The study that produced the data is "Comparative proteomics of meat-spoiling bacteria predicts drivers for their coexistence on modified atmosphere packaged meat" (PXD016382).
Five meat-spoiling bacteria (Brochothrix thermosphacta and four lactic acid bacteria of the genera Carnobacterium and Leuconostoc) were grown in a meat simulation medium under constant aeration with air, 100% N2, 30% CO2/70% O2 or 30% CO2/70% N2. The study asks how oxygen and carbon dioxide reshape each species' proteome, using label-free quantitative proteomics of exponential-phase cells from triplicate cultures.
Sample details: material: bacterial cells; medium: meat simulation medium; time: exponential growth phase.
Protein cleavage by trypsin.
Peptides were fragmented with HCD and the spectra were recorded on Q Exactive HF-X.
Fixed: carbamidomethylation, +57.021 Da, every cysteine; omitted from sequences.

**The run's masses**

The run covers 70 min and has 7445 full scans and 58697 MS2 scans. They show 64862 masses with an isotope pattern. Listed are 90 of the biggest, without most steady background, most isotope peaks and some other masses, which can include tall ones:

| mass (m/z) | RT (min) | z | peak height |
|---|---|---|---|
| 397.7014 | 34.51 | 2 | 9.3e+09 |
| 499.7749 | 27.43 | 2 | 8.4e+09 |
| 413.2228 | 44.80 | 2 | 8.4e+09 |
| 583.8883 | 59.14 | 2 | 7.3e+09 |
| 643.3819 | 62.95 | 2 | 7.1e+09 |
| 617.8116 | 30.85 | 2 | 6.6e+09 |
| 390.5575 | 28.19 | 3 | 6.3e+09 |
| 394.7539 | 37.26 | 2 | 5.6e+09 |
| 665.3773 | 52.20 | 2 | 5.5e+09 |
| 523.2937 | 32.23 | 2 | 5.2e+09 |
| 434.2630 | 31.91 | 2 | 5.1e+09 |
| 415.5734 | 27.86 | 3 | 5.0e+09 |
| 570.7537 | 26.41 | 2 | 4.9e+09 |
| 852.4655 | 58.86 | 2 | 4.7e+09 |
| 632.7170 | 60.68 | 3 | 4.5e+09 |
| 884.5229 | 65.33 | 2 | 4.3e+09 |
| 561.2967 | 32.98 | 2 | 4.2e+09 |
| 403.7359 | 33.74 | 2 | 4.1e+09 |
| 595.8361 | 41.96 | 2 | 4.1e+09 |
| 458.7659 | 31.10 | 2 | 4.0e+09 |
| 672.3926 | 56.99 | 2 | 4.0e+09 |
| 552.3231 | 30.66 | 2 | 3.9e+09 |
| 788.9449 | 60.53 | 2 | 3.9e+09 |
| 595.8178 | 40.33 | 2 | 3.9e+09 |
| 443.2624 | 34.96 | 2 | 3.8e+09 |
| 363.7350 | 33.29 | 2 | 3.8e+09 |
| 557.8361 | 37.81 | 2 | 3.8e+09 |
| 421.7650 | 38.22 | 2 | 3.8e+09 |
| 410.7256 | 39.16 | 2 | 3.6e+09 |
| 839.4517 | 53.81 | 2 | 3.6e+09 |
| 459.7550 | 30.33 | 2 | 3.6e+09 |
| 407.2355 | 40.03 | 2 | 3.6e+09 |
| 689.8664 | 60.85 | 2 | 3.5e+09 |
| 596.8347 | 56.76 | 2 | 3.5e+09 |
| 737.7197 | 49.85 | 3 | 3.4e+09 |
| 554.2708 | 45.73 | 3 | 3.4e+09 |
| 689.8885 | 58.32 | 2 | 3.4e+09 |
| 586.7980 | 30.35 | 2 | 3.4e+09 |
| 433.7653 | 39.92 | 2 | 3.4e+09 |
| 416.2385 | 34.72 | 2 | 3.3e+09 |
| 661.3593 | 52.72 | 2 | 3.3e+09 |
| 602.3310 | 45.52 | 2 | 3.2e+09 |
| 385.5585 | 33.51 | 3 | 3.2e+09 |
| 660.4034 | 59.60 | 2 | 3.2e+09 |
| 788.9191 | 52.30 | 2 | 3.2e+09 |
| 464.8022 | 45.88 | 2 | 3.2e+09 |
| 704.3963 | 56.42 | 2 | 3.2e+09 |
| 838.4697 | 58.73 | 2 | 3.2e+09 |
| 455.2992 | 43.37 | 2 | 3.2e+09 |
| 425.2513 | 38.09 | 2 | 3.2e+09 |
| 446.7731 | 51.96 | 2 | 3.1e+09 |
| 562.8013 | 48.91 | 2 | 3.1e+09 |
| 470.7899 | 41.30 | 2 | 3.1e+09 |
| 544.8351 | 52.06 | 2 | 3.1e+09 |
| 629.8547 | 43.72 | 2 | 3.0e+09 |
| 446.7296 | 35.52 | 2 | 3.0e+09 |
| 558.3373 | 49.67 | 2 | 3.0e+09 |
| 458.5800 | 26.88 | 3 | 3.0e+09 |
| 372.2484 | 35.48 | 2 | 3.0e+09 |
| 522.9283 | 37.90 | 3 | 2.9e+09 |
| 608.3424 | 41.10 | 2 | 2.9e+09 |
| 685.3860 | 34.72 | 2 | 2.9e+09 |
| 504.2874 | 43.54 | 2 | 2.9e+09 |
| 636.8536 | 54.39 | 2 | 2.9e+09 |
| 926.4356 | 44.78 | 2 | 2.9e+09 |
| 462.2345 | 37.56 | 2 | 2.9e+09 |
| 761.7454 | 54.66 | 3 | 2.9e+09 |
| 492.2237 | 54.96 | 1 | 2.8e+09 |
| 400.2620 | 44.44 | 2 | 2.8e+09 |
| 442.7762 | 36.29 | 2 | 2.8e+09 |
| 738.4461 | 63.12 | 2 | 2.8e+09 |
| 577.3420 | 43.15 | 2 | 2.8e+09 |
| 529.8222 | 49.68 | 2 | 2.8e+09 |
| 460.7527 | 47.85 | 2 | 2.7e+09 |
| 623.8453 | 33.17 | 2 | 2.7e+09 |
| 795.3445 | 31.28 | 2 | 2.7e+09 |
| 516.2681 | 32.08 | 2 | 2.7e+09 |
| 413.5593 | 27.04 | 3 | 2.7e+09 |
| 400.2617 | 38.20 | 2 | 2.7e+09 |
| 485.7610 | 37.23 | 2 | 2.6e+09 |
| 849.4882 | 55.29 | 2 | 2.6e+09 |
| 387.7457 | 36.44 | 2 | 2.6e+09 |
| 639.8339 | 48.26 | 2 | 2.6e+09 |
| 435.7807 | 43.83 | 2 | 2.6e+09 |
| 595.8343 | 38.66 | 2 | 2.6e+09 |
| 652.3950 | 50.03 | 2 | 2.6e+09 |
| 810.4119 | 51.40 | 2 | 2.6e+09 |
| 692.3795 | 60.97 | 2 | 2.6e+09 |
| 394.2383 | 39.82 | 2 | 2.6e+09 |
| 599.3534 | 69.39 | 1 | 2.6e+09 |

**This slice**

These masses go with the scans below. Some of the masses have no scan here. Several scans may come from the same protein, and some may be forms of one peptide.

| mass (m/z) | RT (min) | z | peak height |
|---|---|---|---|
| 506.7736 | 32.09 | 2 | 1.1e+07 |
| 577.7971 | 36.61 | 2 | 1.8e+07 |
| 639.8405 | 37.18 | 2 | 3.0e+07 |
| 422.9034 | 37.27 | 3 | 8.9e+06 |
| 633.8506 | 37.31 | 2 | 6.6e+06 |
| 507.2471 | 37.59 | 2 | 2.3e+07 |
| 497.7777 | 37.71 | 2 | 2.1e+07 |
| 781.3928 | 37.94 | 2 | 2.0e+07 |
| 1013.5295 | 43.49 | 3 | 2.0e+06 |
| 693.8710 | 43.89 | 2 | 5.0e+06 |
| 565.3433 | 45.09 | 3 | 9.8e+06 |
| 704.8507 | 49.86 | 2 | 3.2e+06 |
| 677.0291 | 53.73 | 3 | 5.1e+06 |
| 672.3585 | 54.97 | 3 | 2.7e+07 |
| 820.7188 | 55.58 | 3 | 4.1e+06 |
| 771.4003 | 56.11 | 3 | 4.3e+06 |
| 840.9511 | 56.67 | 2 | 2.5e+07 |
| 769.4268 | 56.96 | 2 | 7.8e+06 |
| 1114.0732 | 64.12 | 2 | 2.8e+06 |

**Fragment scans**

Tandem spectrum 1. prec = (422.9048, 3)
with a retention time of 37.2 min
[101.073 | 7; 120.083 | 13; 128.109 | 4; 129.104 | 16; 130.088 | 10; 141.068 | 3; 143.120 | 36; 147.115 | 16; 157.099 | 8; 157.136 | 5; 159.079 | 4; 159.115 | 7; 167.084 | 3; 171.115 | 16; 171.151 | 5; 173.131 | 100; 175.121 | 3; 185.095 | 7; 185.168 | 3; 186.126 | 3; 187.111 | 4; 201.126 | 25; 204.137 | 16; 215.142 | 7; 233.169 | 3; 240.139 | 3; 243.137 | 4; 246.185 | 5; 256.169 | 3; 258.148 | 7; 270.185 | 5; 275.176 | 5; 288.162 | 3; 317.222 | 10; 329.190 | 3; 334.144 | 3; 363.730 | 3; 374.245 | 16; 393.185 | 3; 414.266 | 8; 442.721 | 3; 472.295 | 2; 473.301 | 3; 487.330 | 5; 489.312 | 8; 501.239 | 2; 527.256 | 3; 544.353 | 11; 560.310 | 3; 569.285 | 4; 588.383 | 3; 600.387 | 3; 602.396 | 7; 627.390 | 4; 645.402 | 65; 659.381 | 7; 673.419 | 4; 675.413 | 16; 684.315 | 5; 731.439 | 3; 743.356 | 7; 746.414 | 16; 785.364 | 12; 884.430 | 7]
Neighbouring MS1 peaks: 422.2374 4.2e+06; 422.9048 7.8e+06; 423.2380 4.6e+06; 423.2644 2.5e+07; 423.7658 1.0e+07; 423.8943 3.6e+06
Likeliest peptide: LGLVVTDEQHR
Posterior probability: 0.99
Protein: ATP-dependent DNA helicase RecG (recG, A0A2X0SE01)
Fragment assignments:
  175.12 y1
  569.29 y4
  684.32 y5
  785.36 y6
  393.19 y6^2
  884.43 y7
  442.72 y7^2
  171.12 b2
  334.14 y5-17^2
  143.12 a2
  101.07 immonium Q
Apparently also in the isolation window: GLSVTIQK [z=2] - y1 147.12, b3 258.15, y2 275.18, y4 489.31, y5 588.38, y6 675.41

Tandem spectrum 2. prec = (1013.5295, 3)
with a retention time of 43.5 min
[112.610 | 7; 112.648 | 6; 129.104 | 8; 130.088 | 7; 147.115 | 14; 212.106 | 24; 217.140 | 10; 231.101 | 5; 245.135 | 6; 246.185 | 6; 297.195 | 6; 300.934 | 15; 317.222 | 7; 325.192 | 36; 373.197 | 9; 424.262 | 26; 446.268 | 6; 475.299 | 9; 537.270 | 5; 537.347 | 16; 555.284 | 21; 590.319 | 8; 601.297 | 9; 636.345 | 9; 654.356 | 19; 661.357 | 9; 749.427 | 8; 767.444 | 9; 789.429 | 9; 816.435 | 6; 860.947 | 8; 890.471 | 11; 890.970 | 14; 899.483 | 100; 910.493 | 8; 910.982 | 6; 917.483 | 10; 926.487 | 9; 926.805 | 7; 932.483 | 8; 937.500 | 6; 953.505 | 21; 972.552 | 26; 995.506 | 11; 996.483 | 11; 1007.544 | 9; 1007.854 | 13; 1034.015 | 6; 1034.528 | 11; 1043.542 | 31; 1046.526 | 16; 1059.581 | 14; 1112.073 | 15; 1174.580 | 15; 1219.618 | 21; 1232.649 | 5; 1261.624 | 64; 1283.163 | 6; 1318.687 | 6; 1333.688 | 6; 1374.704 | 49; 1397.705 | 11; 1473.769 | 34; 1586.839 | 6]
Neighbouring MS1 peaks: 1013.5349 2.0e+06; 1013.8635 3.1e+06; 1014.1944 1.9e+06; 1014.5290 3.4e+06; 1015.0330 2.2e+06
Likeliest peptide: LMQTTQLHPGELKDQVCSPGGTTIEAVK
Posterior probability: 0.99
Protein: Pyrroline-5-carboxylate reductase (proC, A0A1D2LJ51)
Fragment assignments:
  147.12 y1
  246.19 y2
  317.22 y3
  446.27 y4
  972.55 y10
  1059.58 y11
  1219.62 y12
  1318.69 y13
  1043.54 y20^2
  1112.07 y21^2
  1232.65 y23^2
  1283.16 y24^2
  1333.69 y25^2
  1397.71 y26^2
  245.14 b2
  373.20 b3
  816.44 b7
  953.51 b8
  860.95 b15^2
  910.49 b16^2
  1034.02 b18^2
  129.10 y1-18
  130.09 y1-17
  601.30 y12-18^2
  1034.53 y20-18^2
  217.14 a2
  1007.85 p-17^3
  212.11 int(PGG)

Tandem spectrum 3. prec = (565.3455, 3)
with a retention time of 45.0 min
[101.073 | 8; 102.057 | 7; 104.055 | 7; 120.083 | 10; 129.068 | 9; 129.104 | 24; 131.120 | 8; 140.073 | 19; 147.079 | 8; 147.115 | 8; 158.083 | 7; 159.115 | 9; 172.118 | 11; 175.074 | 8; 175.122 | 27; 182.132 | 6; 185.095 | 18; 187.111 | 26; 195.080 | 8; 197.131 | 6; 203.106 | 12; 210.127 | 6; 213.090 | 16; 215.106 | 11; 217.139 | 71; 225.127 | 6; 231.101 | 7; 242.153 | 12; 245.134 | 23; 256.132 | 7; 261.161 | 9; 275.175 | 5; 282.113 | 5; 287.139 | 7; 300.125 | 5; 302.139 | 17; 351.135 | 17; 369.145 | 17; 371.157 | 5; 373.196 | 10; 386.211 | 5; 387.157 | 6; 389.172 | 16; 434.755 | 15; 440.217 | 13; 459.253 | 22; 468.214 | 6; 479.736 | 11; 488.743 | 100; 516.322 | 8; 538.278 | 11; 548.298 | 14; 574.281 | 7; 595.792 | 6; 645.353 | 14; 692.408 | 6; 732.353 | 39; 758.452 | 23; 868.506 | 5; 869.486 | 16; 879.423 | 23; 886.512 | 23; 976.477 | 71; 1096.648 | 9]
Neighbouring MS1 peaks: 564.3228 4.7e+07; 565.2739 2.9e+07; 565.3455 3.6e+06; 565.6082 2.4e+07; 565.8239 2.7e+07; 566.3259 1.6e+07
Likeliest peptide: LQDLKPNAEIVLVNK
Posterior probability: 0.90
Protein: NAD(P)/FAD-dependent oxidoreductase (CNY62_03435, A0A1D2KPG2)
Fragment assignments:
  147.12 y1
  261.16 y2
  1096.65 y10
  242.15 b2
  868.51 y8-17
  434.76 y8-17^2
  225.13 b2-17

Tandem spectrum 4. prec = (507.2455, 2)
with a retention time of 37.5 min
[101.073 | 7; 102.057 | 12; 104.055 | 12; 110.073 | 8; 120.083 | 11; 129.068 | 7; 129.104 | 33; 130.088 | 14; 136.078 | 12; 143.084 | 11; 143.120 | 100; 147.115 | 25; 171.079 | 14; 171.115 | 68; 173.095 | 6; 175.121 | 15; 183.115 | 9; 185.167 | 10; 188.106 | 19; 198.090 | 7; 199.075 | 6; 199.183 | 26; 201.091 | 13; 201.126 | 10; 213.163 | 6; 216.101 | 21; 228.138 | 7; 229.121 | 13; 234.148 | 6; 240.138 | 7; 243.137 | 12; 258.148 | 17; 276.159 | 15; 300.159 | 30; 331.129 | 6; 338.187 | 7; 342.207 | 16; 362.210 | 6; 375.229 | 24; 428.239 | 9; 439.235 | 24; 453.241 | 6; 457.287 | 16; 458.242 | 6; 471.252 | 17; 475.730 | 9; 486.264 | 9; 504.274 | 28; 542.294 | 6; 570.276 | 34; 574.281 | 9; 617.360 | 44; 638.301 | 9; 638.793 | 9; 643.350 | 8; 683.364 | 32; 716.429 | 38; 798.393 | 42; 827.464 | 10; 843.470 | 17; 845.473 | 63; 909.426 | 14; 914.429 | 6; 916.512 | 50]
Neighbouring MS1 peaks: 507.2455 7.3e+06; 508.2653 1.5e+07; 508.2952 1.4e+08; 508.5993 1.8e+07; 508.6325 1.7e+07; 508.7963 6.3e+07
Likeliest peptide: NTDLMTYR
Posterior probability: 0.99
Protein: Mini-ribonuclease 3 (mrnC, A0A1D2JV83)
Fragment assignments:
  175.12 y1
  338.19 y2
  439.24 y3
  570.28 y4
  683.36 y5
  798.39 y6
  216.10 b2
  331.13 b3
  198.09 b2-18
  199.08 b2-17
  188.11 a2
  104.06 immonium M
  136.08 immonium Y

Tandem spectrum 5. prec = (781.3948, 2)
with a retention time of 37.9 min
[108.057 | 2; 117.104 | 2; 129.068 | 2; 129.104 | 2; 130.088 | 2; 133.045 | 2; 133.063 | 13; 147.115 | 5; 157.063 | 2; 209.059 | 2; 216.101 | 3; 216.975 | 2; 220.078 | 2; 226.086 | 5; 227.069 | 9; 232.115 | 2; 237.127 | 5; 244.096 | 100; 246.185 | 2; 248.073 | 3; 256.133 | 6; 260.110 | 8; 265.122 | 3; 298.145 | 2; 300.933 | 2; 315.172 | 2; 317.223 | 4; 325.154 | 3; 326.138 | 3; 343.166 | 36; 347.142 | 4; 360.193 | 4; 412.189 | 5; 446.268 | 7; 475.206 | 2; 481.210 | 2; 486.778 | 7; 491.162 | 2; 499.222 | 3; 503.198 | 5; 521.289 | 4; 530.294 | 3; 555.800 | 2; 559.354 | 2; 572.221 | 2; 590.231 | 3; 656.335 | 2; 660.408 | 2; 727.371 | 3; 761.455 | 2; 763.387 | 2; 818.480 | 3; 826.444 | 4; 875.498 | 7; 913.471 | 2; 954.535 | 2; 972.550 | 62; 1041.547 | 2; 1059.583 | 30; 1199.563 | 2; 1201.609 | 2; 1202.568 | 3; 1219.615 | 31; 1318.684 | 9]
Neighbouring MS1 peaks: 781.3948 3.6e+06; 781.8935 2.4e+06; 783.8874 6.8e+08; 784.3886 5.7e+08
Compared with scan 2, the neutral mass is about 1476.79 Da lighter. Shared peaks include scan 2's y1, y2, y3, y4, y10, y11, y12 and y13.
Likeliest peptide: DQVCSPGGTTIEAVK
Posterior probability: 0.99
Protein: Pyrroline-5-carboxylate reductase (proC, A0A1D2LJ51)
Fragment assignments:
  147.12 y1
  246.19 y2
  317.22 y3
  446.27 y4
  559.35 y5
  660.41 y6
  761.46 y7
  818.48 y8
  875.50 y9
  972.55 y10
  486.78 y10^2
  1059.58 y11
  530.29 y11^2
  1219.62 y12
  1318.68 y13
  244.10 b2
  343.17 b3
  503.20 b4
  590.23 b5
  129.10 y1-18
  130.09 y1-17
  954.54 y10-18
  521.29 y11-18^2
  1201.61 y12-18
  226.09 b2-18
  227.07 b2-17
  325.15 b3-18
  326.14 b3-17
  572.22 b5-18
  216.10 a2
  315.17 a3
  475.21 a4
  220.08 int(CS-28)
  232.12 int(VC-28)
  248.07 int(CS)
  260.11 int(VC)
  347.14 int(VCS)
  133.05 immonium C(cam)

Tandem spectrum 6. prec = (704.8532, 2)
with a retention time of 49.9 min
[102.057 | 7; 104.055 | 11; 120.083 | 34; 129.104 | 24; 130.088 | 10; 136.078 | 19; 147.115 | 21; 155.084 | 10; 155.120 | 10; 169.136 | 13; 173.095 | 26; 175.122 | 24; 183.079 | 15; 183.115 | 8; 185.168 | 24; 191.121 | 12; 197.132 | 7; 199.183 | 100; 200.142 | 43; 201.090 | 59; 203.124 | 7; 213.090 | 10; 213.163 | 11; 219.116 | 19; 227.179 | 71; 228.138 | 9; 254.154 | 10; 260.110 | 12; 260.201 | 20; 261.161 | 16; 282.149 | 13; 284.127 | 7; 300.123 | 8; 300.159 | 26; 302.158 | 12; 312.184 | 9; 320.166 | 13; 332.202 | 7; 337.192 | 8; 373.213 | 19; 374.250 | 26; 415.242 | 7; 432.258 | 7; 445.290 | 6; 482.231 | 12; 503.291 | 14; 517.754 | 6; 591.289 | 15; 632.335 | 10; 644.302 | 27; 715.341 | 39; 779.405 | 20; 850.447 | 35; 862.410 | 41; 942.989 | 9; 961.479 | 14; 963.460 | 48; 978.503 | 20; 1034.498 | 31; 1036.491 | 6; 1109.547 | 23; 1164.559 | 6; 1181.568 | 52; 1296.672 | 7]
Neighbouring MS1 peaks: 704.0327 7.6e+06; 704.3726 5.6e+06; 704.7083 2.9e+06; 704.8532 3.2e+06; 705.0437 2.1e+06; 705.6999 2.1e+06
Likeliest peptide: EAVMQAFEAGDIK
Posterior probability: 0.99
Protein: ATP-dependent DNA helicase RecG (recG, A0A2X0SE01)
Fragment assignments:
  147.12 y1
  260.20 y2
  503.29 y5
  632.34 y6
  779.41 y7
  850.45 y8
  978.50 y9
  1109.55 y10
  201.09 b2
  300.16 b3
  129.10 y1-18
  130.09 y1-17
  961.48 y9-17
  183.08 b2-18
  282.15 b3-18
  102.06 a1
  173.10 a2
  302.16 int(AVM)
  104.06 immonium M
  120.08 immonium F
Apparently also in the isolation window: IIFATFASNMHR [z=2] - y1 175.12, b2 227.18, y2 312.18, b3 374.25, b4 445.29, y5 644.30, y6 715.34, y7 862.41, y8 963.46, y9 1034.50, y10 1181.57

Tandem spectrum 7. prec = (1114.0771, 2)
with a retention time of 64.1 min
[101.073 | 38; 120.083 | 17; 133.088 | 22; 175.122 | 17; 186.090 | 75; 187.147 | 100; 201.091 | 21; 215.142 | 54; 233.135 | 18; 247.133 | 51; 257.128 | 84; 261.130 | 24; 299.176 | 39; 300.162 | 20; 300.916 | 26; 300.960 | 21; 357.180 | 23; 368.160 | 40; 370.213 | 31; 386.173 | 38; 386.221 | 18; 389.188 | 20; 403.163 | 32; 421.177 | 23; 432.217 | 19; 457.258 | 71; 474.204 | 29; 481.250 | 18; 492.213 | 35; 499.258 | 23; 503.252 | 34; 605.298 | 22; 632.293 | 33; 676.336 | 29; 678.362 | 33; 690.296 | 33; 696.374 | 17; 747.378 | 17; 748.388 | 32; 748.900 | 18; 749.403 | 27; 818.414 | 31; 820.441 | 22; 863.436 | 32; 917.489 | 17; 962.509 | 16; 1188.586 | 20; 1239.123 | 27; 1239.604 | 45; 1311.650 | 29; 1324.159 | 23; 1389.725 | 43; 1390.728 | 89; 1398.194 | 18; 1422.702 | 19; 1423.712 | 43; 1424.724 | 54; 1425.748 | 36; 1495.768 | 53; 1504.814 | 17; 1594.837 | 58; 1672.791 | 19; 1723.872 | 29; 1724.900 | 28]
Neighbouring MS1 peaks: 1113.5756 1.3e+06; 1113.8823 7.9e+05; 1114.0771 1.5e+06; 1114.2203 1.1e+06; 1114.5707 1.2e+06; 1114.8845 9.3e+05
Likeliest peptide: EYQALAAAVEHQLAVEAGQLD via the M+1 peak
Posterior probability: 0.99
Protein: ATP-dependent DNA helicase RecG (recG, A0A2X0SE01)
Fragment assignments:
  247.13 y2
  432.22 y4
  503.25 y5
  632.29 y6
  421.18 b3
  492.21 b4
  605.30 b5
  676.34 b6
  747.38 b7
  818.41 b8
  917.49 b9
  1311.65 b12
  1424.72 b13
  1495.77 b14
  748.39 b14^2
  1594.84 b15
  1723.87 b16
  357.18 y3-18
  1390.73 y13-18
  403.16 b3-18
  474.20 b4-18
  257.13 int(AGQ)
  299.18 int(GQL)
  370.21 int(AGQL)
  386.17 int(EAGQ)
  101.07 immonium Q

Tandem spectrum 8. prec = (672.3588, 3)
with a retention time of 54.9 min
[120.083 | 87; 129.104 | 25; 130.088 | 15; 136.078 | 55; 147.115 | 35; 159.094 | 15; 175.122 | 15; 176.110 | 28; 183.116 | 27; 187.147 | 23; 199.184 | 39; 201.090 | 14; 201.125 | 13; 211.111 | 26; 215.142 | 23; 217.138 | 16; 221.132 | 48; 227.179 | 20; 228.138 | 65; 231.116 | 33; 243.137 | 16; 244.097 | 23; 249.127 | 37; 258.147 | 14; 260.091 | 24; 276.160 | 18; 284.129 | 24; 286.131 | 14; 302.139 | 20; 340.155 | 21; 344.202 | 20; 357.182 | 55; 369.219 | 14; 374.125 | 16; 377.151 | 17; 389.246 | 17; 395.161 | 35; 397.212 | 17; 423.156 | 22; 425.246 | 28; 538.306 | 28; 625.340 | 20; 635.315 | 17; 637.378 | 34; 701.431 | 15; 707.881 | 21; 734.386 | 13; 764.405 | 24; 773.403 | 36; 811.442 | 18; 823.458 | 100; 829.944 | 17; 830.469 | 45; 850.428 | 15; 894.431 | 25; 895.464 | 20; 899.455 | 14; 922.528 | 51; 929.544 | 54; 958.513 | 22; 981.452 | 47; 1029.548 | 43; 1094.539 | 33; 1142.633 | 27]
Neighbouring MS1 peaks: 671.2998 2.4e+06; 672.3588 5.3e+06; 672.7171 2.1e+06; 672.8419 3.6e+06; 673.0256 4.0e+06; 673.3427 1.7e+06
Likeliest peptide: LNELMNSAIAFHDAVIEK
Posterior probability: 0.99
Protein: Mini-ribonuclease 3 (mrnC, A0A1D2JV83)
Fragment assignments:
  147.12 y1
  276.16 y2
  389.25 y3
  811.44 y7
  958.51 y8
  1029.55 y9
  1142.63 y10
  707.88 y13^2
  773.40 y14^2
  829.94 y15^2
  228.14 b2
  357.18 b3
  129.10 y1-18
  130.09 y1-17
  258.15 y2-18
  211.11 b2-17
  340.16 b3-17
  120.08 immonium F
Apparently also in the isolation window: SDGYVWVSYIR [z=2] - y1 175.12, b3 260.09, b4 423.16, y4 538.31, y5 637.38, y6 823.46, y7 922.53

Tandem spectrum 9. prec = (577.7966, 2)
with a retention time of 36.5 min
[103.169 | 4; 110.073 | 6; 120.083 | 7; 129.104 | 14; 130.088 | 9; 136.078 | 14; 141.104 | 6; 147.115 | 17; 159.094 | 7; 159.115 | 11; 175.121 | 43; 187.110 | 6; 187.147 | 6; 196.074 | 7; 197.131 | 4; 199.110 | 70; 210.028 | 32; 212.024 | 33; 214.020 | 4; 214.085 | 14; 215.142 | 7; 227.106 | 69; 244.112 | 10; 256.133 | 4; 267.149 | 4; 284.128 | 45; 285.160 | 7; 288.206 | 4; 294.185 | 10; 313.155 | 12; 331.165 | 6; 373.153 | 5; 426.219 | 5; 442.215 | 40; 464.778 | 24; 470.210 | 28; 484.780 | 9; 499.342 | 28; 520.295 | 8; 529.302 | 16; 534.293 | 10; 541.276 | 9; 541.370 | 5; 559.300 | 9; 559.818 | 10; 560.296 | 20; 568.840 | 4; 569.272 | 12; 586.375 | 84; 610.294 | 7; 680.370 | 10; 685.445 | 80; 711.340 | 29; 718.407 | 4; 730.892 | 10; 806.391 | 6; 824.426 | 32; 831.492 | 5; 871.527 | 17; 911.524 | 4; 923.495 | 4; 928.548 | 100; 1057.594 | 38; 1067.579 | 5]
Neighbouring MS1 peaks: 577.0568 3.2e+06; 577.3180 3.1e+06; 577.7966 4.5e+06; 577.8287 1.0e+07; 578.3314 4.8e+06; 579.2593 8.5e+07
Likeliest peptide: GSSVITNSDFK
Posterior probability: 0.90
Protein: NAD(P)/FAD-dependent oxidoreductase (CNY62_03435, A0A1D2KPG2)
Fragment assignments:
  147.12 y1
  294.19 y2
  610.29 y5
  711.34 y6
  824.43 y7
  923.50 y8
  331.17 b4
  129.10 y1-18
  130.09 y1-17
  214.09 b3-18
  313.16 b4-18
  120.08 immonium F

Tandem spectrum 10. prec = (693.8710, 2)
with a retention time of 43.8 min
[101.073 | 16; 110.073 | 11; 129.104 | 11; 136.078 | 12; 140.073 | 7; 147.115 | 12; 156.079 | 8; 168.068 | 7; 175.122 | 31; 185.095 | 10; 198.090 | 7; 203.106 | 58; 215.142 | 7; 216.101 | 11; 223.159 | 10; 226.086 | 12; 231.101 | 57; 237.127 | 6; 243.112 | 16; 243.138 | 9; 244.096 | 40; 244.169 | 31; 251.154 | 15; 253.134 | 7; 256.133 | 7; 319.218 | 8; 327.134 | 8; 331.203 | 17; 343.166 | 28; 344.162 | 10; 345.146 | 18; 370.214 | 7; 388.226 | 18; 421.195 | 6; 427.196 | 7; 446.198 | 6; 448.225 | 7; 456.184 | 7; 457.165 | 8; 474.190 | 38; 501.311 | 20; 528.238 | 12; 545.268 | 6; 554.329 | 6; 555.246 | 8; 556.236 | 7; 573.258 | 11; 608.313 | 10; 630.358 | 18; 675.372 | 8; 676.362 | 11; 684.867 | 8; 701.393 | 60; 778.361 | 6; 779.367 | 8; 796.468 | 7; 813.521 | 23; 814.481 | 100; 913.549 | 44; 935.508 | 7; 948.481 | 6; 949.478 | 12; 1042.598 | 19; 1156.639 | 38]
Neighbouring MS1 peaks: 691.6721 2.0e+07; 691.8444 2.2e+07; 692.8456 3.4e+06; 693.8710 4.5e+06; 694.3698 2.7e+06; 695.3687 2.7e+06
Likeliest peptide: TENEVIAEIGSPK
Posterior probability: 0.99
Protein: DUF1700 domain-containing protein (BTBSAS_30053, A0A1D2JQZ5)
Fragment assignments:
  147.12 y1
  244.17 y2
  331.20 y3
  388.23 y4
  501.31 y5
  630.36 y6
  701.39 y7
  814.48 y8
  913.55 y9
  1042.60 y10
  1156.64 y11
  231.10 b2
  345.15 b3
  474.19 b4
  573.26 b5
  129.10 y1-18
  370.21 y4-18
  796.47 y8-18
  327.13 b3-18
  456.18 b4-18
  457.17 b4-17
  555.25 b5-18
  556.24 b5-17
  203.11 a2
  446.20 a4
  545.27 a5
  684.87 p-18^2
  185.10 int(SP)
  215.14 int(EI-28)
  216.10 int(EN-28)
  226.09 int(EN-18)
  243.14 int(EI)
  244.10 int(EN)
  343.17 int(NEV)

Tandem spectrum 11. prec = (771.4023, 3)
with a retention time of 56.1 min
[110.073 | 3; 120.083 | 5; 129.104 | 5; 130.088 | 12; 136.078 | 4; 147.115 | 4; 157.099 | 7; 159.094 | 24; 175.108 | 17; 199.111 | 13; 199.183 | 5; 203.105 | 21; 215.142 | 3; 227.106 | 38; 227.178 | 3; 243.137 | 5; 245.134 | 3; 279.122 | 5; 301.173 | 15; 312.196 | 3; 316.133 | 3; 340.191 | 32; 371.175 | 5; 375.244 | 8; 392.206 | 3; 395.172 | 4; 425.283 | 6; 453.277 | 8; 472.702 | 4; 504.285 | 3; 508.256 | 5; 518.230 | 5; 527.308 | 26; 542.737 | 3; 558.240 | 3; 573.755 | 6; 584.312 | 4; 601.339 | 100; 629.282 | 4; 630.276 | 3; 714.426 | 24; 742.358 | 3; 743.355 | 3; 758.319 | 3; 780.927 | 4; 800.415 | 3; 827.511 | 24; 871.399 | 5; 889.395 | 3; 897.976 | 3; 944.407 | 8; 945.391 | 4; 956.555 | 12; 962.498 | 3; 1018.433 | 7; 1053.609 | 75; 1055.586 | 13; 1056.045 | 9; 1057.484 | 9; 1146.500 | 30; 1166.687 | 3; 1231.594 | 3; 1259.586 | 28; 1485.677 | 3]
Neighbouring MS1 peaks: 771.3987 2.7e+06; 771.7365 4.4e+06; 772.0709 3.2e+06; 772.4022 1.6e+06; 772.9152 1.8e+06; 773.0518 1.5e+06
Likeliest peptide: TTWEAYHEQIPELLPESLR
Posterior probability: 0.99
Protein: ATP-dependent DNA helicase RecG (recG, A0A2X0SE01)
Fragment assignments:
  375.24 y3
  504.29 y4
  601.34 y5
  301.17 y5^2
  714.43 y6
  827.51 y7
  956.56 y8
  1053.61 y9
  527.31 y9^2
  1166.69 y10
  780.93 y13^2
  897.98 y15^2
  962.50 y16^2
  203.11 b2
  518.23 b4
  889.40 b7
  1018.43 b8
  1146.50 b9
  573.76 b9^2
  1259.59 b10
  1485.68 b12
  743.36 b12^2
  584.31 y5-17
  371.18 b3-18
  871.40 b7-18
  175.11 a2
  1231.59 a10
  199.11 int(PE-28)
  199.18 int(LL-28)
  215.14 int(EL-28)
  227.11 int(PE)
  227.18 int(LL)
  243.14 int(EL)
  316.13 int(WE)
  340.19 int(IPE)
  395.17 int(HEQ)
  453.28 int(IPEL)
  508.26 int(HEQI)
  558.24 int(YHEQ)
  110.07 immonium H
  136.08 immonium Y
  159.09 immonium W

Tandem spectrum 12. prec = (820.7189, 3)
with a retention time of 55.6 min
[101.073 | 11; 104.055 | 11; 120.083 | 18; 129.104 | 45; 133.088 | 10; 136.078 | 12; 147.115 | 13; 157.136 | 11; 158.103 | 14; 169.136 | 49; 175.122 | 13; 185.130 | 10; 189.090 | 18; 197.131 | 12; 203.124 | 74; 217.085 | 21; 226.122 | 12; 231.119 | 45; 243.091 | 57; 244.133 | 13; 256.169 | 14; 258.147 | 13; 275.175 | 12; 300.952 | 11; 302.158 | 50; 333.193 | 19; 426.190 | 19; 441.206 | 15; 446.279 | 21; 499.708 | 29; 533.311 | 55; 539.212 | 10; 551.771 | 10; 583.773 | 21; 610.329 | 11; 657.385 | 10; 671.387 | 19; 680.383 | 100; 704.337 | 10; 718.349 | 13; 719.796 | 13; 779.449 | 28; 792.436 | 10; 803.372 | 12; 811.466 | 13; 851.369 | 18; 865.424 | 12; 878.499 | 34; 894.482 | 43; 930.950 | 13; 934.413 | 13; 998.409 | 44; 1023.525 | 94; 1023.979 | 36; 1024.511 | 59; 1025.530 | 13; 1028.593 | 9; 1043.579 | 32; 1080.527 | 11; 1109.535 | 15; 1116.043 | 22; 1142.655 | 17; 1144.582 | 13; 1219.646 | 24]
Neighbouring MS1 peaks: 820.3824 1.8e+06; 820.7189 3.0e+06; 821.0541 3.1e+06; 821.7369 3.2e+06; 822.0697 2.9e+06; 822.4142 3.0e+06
Likeliest peptide: unknown

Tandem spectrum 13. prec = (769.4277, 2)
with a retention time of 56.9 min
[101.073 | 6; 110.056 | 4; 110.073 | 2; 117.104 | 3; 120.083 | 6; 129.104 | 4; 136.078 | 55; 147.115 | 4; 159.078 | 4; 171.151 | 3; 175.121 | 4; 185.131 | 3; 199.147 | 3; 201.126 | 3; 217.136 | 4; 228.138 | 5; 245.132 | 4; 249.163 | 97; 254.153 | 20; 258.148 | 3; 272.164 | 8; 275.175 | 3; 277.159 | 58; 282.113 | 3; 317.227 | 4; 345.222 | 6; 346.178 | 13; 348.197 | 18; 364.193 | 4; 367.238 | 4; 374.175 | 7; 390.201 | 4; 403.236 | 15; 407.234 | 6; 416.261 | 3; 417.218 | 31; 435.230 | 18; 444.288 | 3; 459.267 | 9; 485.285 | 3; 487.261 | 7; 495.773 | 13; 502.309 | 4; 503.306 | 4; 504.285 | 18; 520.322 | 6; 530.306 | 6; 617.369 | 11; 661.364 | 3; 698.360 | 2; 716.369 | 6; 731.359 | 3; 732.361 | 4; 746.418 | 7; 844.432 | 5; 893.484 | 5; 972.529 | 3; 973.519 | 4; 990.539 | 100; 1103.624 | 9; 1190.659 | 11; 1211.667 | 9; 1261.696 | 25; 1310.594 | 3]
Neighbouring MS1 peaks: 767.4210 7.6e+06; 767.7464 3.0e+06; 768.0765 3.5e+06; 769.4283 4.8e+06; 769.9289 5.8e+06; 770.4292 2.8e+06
Likeliest peptide: YIASLPFELTGAQK
Posterior probability: 0.99
Protein: ATP-dependent DNA helicase RecG (recG, A0A2X0SE01)
Fragment assignments:
  147.12 y1
  275.18 y2
  403.24 y4
  504.29 y5
  617.37 y6
  746.42 y7
  893.48 y8
  990.54 y9
  495.77 y9^2
  1103.62 y10
  1190.66 y11
  1261.70 y12
  277.16 b2
  348.20 b3
  435.23 b4
  129.10 y1-18
  258.15 y2-17
  972.53 y9-18
  973.52 y9-17
  487.26 y9-17^2
  417.22 b4-18
  530.31 b5-18
  249.16 a2
  407.23 a4
  159.08 int(AS)
  185.13 int(IA)
  201.13 int(SL)
  217.14 int(PF-28)
  245.13 int(PF)
  254.15 int(IAS-18)
  272.16 int(IAS)
  374.18 int(PFE)
  101.07 immonium Q
  120.08 immonium F
  136.08 immonium Y

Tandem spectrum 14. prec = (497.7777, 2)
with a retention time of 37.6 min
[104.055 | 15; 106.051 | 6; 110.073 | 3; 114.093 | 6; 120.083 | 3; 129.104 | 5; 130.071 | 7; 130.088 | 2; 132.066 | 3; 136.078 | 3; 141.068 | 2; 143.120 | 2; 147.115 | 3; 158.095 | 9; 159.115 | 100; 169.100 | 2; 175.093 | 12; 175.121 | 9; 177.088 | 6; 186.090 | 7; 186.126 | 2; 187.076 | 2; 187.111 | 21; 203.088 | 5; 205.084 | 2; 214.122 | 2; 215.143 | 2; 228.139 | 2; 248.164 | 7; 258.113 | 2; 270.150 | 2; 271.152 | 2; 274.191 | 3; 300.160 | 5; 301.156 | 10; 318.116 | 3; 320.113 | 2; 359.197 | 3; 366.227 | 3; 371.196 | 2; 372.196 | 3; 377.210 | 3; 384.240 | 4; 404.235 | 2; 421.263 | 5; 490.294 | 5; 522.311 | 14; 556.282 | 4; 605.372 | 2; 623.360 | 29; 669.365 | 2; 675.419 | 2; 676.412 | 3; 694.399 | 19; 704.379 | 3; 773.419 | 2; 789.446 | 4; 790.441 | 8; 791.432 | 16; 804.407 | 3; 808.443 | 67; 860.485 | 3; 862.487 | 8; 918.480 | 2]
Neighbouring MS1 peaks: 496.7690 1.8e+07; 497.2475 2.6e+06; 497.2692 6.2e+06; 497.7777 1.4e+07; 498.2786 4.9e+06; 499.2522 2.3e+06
Likeliest peptide: SVNATTFVR
Posterior probability: 0.99
Protein: Phosphopantetheine adenylyltransferase (coaD, A0A291C119)
Fragment assignments:
  175.12 y1
  274.19 y2
  421.26 y3
  522.31 y4
  623.36 y5
  694.40 y6
  808.44 y7
  187.11 b2
  301.16 b3
  372.20 b4
  158.10 y1-17
  404.24 y3-17
  169.10 b2-18
  556.28 b6-18
  159.12 a2
  186.09 int(NA)
  186.13 int(VN-28)
  214.12 int(VN)
  120.08 immonium F
Apparently also in the isolation window: MADAIIETK [z=2] - y1 147.12, b2 203.09, y2 248.16, b3 318.12, y3 377.21, y4 490.29, y7 789.45, y8 860.49

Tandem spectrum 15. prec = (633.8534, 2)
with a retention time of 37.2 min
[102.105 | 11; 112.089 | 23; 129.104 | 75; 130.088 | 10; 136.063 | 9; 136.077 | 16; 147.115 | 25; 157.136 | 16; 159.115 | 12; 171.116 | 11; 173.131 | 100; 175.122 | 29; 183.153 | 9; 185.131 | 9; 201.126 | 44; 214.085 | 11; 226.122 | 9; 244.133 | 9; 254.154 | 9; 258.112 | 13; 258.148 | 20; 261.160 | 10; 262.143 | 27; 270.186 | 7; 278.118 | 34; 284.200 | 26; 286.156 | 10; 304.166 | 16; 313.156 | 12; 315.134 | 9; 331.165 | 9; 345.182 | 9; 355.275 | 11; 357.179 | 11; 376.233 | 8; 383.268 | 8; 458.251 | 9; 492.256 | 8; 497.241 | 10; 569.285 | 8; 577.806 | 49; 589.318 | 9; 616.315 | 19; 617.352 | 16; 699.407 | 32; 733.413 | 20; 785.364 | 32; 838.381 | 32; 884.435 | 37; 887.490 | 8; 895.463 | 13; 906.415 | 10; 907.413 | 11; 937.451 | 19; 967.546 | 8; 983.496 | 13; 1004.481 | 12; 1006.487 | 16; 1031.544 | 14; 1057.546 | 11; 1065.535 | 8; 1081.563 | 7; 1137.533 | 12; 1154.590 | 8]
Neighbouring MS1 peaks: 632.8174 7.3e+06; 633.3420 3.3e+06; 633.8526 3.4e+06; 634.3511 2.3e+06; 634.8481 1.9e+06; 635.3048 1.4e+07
Same neutral mass as scan 1, at another charge and at about the same time. Recurring here: scan 1's b2, y1, y4, y6 and y7.
Likeliest peptide: LGLVVTDEQHR
Posterior probability: 0.99
Protein: ATP-dependent DNA helicase RecG (recG, A0A2X0SE01)
Fragment assignments:
  175.12 y1
  569.29 y4
  785.36 y6
  884.44 y7
  983.50 y8
  492.26 y8^2
  171.12 b2
  284.20 b3
  383.27 b4
  355.28 a4
  112.09 immonium R-17

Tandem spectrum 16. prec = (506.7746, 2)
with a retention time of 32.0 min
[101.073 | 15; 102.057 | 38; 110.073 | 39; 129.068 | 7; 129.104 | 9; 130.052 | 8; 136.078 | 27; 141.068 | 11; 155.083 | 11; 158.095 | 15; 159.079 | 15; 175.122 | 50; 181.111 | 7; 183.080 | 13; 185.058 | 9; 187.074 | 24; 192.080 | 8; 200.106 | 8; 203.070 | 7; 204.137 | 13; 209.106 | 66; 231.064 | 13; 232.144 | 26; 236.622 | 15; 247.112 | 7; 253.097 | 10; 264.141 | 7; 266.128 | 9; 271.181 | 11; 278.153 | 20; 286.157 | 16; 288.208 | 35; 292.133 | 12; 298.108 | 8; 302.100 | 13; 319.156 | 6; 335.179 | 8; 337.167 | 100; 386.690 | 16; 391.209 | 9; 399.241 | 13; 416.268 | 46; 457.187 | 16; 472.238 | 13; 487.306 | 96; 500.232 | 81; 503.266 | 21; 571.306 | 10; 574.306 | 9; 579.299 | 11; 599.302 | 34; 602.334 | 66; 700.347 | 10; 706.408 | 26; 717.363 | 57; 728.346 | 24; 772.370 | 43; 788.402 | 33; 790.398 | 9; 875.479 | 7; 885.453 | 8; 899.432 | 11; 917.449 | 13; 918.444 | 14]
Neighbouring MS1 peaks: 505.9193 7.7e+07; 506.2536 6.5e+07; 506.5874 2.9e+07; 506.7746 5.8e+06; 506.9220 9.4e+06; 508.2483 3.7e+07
Likeliest peptide: HDAVGVVMGK
Posterior probability: 0.80
Protein: NAD(P)/FAD-dependent oxidoreductase (CNY62_03435, A0A1D2KPG2), if the peptide is right
Fragment assignments:
  204.14 y2
  335.18 y3
  875.48 y9
  253.10 b2
  579.30 b6
  129.10 y1-18
  110.07 immonium H
Apparently also in the isolation window: AHQYVEADDAQLR [z=3] - y1 175.12, b2 209.11, y2 288.21, b3 337.17, y3 416.27, y4 487.31, b4 500.23, b5 599.30, y5 602.33, y6 717.36, b6 728.35, y7 788.40, y8 917.45

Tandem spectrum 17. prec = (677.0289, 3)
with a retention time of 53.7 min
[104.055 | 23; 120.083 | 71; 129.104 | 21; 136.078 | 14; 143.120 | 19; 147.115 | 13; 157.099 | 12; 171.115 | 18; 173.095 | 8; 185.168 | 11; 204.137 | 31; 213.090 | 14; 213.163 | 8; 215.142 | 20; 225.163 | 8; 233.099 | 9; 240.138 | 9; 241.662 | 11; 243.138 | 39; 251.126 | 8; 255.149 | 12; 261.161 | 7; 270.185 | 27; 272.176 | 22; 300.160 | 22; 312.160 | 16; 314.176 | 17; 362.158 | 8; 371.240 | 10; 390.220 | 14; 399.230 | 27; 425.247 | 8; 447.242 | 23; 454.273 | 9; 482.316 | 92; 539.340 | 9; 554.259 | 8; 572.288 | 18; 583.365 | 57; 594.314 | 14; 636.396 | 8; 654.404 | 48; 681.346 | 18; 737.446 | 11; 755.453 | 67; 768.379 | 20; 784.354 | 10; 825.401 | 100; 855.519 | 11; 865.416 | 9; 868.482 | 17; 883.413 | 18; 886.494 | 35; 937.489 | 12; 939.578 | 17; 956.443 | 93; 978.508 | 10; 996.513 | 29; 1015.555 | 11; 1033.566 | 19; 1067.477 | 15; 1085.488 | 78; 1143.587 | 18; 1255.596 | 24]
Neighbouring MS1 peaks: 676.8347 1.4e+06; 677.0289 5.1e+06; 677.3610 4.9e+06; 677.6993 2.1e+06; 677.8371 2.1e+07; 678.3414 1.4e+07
Likeliest peptide: EKGEQPDVLFMTATPIPR
Posterior probability: 0.99
Protein: ATP-dependent DNA helicase RecG (recG, A0A2X0SE01)
Fragment assignments:
  272.18 y2
  482.32 y4
  241.66 y4^2
  583.37 y5
  654.40 y6
  755.45 y7
  886.49 y8
  1033.57 y9
  784.35 b7
  996.51 b9
  1143.59 b10
  255.15 y2-17
  636.40 y6-18
  737.45 y7-18
  868.48 y8-18
  1015.56 y9-18
  240.14 b2-18
  554.26 b5-18
  865.42 b8-18
  978.51 b9-18
  173.10 int(TA)
  185.17 int(VL-28)
  213.09 int(PD)
  213.16 int(VL)
  233.10 int(MT)
  312.16 int(PDV)
  425.25 int(PDVL)
  104.06 immonium M
  120.08 immonium F
Apparently also in the isolation window: VGIEMGSSFGWGK [z=2] - y1 147.12, b2 157.10, y2 204.14, b3 270.19, y3 390.22, b4 399.23, y4 447.24, y5 594.31, y6 681.35, y7 768.38, y8 825.40, y9 956.44, y10 1085.49, y12 1255.60

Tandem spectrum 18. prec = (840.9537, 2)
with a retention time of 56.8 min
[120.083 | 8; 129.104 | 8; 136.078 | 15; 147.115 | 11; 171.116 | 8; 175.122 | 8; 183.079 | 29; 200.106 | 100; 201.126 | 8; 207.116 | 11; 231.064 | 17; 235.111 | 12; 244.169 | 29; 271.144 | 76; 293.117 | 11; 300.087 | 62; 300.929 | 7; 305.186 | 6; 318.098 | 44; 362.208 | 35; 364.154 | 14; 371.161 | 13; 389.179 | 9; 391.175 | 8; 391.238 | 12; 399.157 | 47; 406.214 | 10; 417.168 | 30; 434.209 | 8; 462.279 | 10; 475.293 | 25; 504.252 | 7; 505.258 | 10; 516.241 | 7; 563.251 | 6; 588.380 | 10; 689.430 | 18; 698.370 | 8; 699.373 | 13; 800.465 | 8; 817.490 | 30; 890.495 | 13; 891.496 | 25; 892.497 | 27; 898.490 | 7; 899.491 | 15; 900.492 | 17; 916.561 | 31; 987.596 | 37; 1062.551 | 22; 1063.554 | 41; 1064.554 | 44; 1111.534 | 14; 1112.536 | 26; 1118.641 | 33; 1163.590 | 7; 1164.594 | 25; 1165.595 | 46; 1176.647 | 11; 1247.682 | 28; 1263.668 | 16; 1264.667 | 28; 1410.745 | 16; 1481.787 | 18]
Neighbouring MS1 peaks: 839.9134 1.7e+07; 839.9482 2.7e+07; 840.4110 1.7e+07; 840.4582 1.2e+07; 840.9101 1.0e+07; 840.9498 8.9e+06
Likeliest peptide: AQAYEMAVQTIIGSAK
Posterior probability: 0.90
Protein: Pyrroline-5-carboxylate reductase (proC, A0A1D2LJ51)
Fragment assignments:
  147.12 y1
  305.19 y3
  362.21 y4
  475.29 y5
  588.38 y6
  689.43 y7
  817.49 y8
  916.56 y9
  987.60 y10
  1118.64 y11
  1247.68 y12
  1410.75 y13
  1481.79 y14
  200.11 b2
  271.14 b3
  434.21 b4
  563.25 b5
  129.10 y1-18
  201.13 y2-17
  800.47 y8-17
  183.08 b2-17
  406.21 a4
  171.12 int(AV)
  207.12 int(AY-28)
  235.11 int(AY)
  293.12 int(YE)
  364.15 int(AYE)
  136.08 immonium Y
Apparently also in the isolation window: DDSVVTGDPMSIAFPK [z=2] - b2 231.06, y2 244.17, b3 318.10, y3 391.24, b4 417.17, y4 462.28, b5 516.24, y8 890.50, y11 1163.59

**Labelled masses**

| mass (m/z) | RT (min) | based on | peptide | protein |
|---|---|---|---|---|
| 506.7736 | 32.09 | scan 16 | HDAVGVVMGK (uncertain) | NAD(P)/FAD-dependent oxidoreductase (A0A1D2KPG2), if the peptide is right |
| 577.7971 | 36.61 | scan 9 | GSSVITNSDFK | NAD(P)/FAD-dependent oxidoreductase (A0A1D2KPG2) |
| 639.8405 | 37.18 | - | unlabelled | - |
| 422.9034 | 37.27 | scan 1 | LGLVVTDEQHR | recG |
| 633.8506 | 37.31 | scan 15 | LGLVVTDEQHR | recG |
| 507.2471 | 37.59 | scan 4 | NTDLMTYR | mrnC |
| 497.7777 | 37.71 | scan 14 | SVNATTFVR | coaD |
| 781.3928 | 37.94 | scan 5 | DQVCSPGGTTIEAVK | proC |
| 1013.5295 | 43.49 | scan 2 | LMQTTQLHPGELKDQVCSPGGTTIEAVK | proC |
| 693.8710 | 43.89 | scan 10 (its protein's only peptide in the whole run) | TENEVIAEIGSPK | DUF1700 domain-containing protein (A0A1D2JQZ5) (rests on one peptide) |
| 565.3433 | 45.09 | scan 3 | LQDLKPNAEIVLVNK | NAD(P)/FAD-dependent oxidoreductase (A0A1D2KPG2) |
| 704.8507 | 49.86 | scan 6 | EAVMQAFEAGDIK | recG |
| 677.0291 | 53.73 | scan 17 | EKGEQPDVLFMTATPIPR | recG |
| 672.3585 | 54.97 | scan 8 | LNELMNSAIAFHDAVIEK | mrnC |
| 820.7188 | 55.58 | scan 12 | unlabelled | - |
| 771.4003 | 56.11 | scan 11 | TTWEAYHEQIPELLPESLR | recG |
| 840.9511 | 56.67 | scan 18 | AQAYEMAVQTIIGSAK | proC |
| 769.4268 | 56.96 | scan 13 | YIASLPFELTGAQK | recG |
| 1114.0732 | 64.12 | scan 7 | EYQALAAAVEHQLAVEAGQLD via the M+1 peak | recG |

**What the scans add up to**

- Scans 1, 6, 7, 11, 13, 15 and 17: 6 peptides of ATP-dependent DNA helicase RecG (recG, A0A2X0SE01). These scans cover residues 167-185, 254-267, 384-394, 405-422, 522-534 and 666-686 of its 686 residues.
- Scans 2, 5 and 18: 3 peptides of Pyrroline-5-carboxylate reductase (proC, A0A1D2LJ51). These scans cover residues 198-241 of its 265 residues.
- Scans 3 and 9: 2 peptides of NAD(P)/FAD-dependent oxidoreductase (CNY62_03435, A0A1D2KPG2). These scans cover residues 22-36 and 259-269 of its 404 residues. Scan 16 may belong here too.
- Scans 4 and 8: 2 peptides of Mini-ribonuclease 3 (mrnC, A0A1D2JV83). These scans cover residues 87-94 and 115-132 of its 135 residues.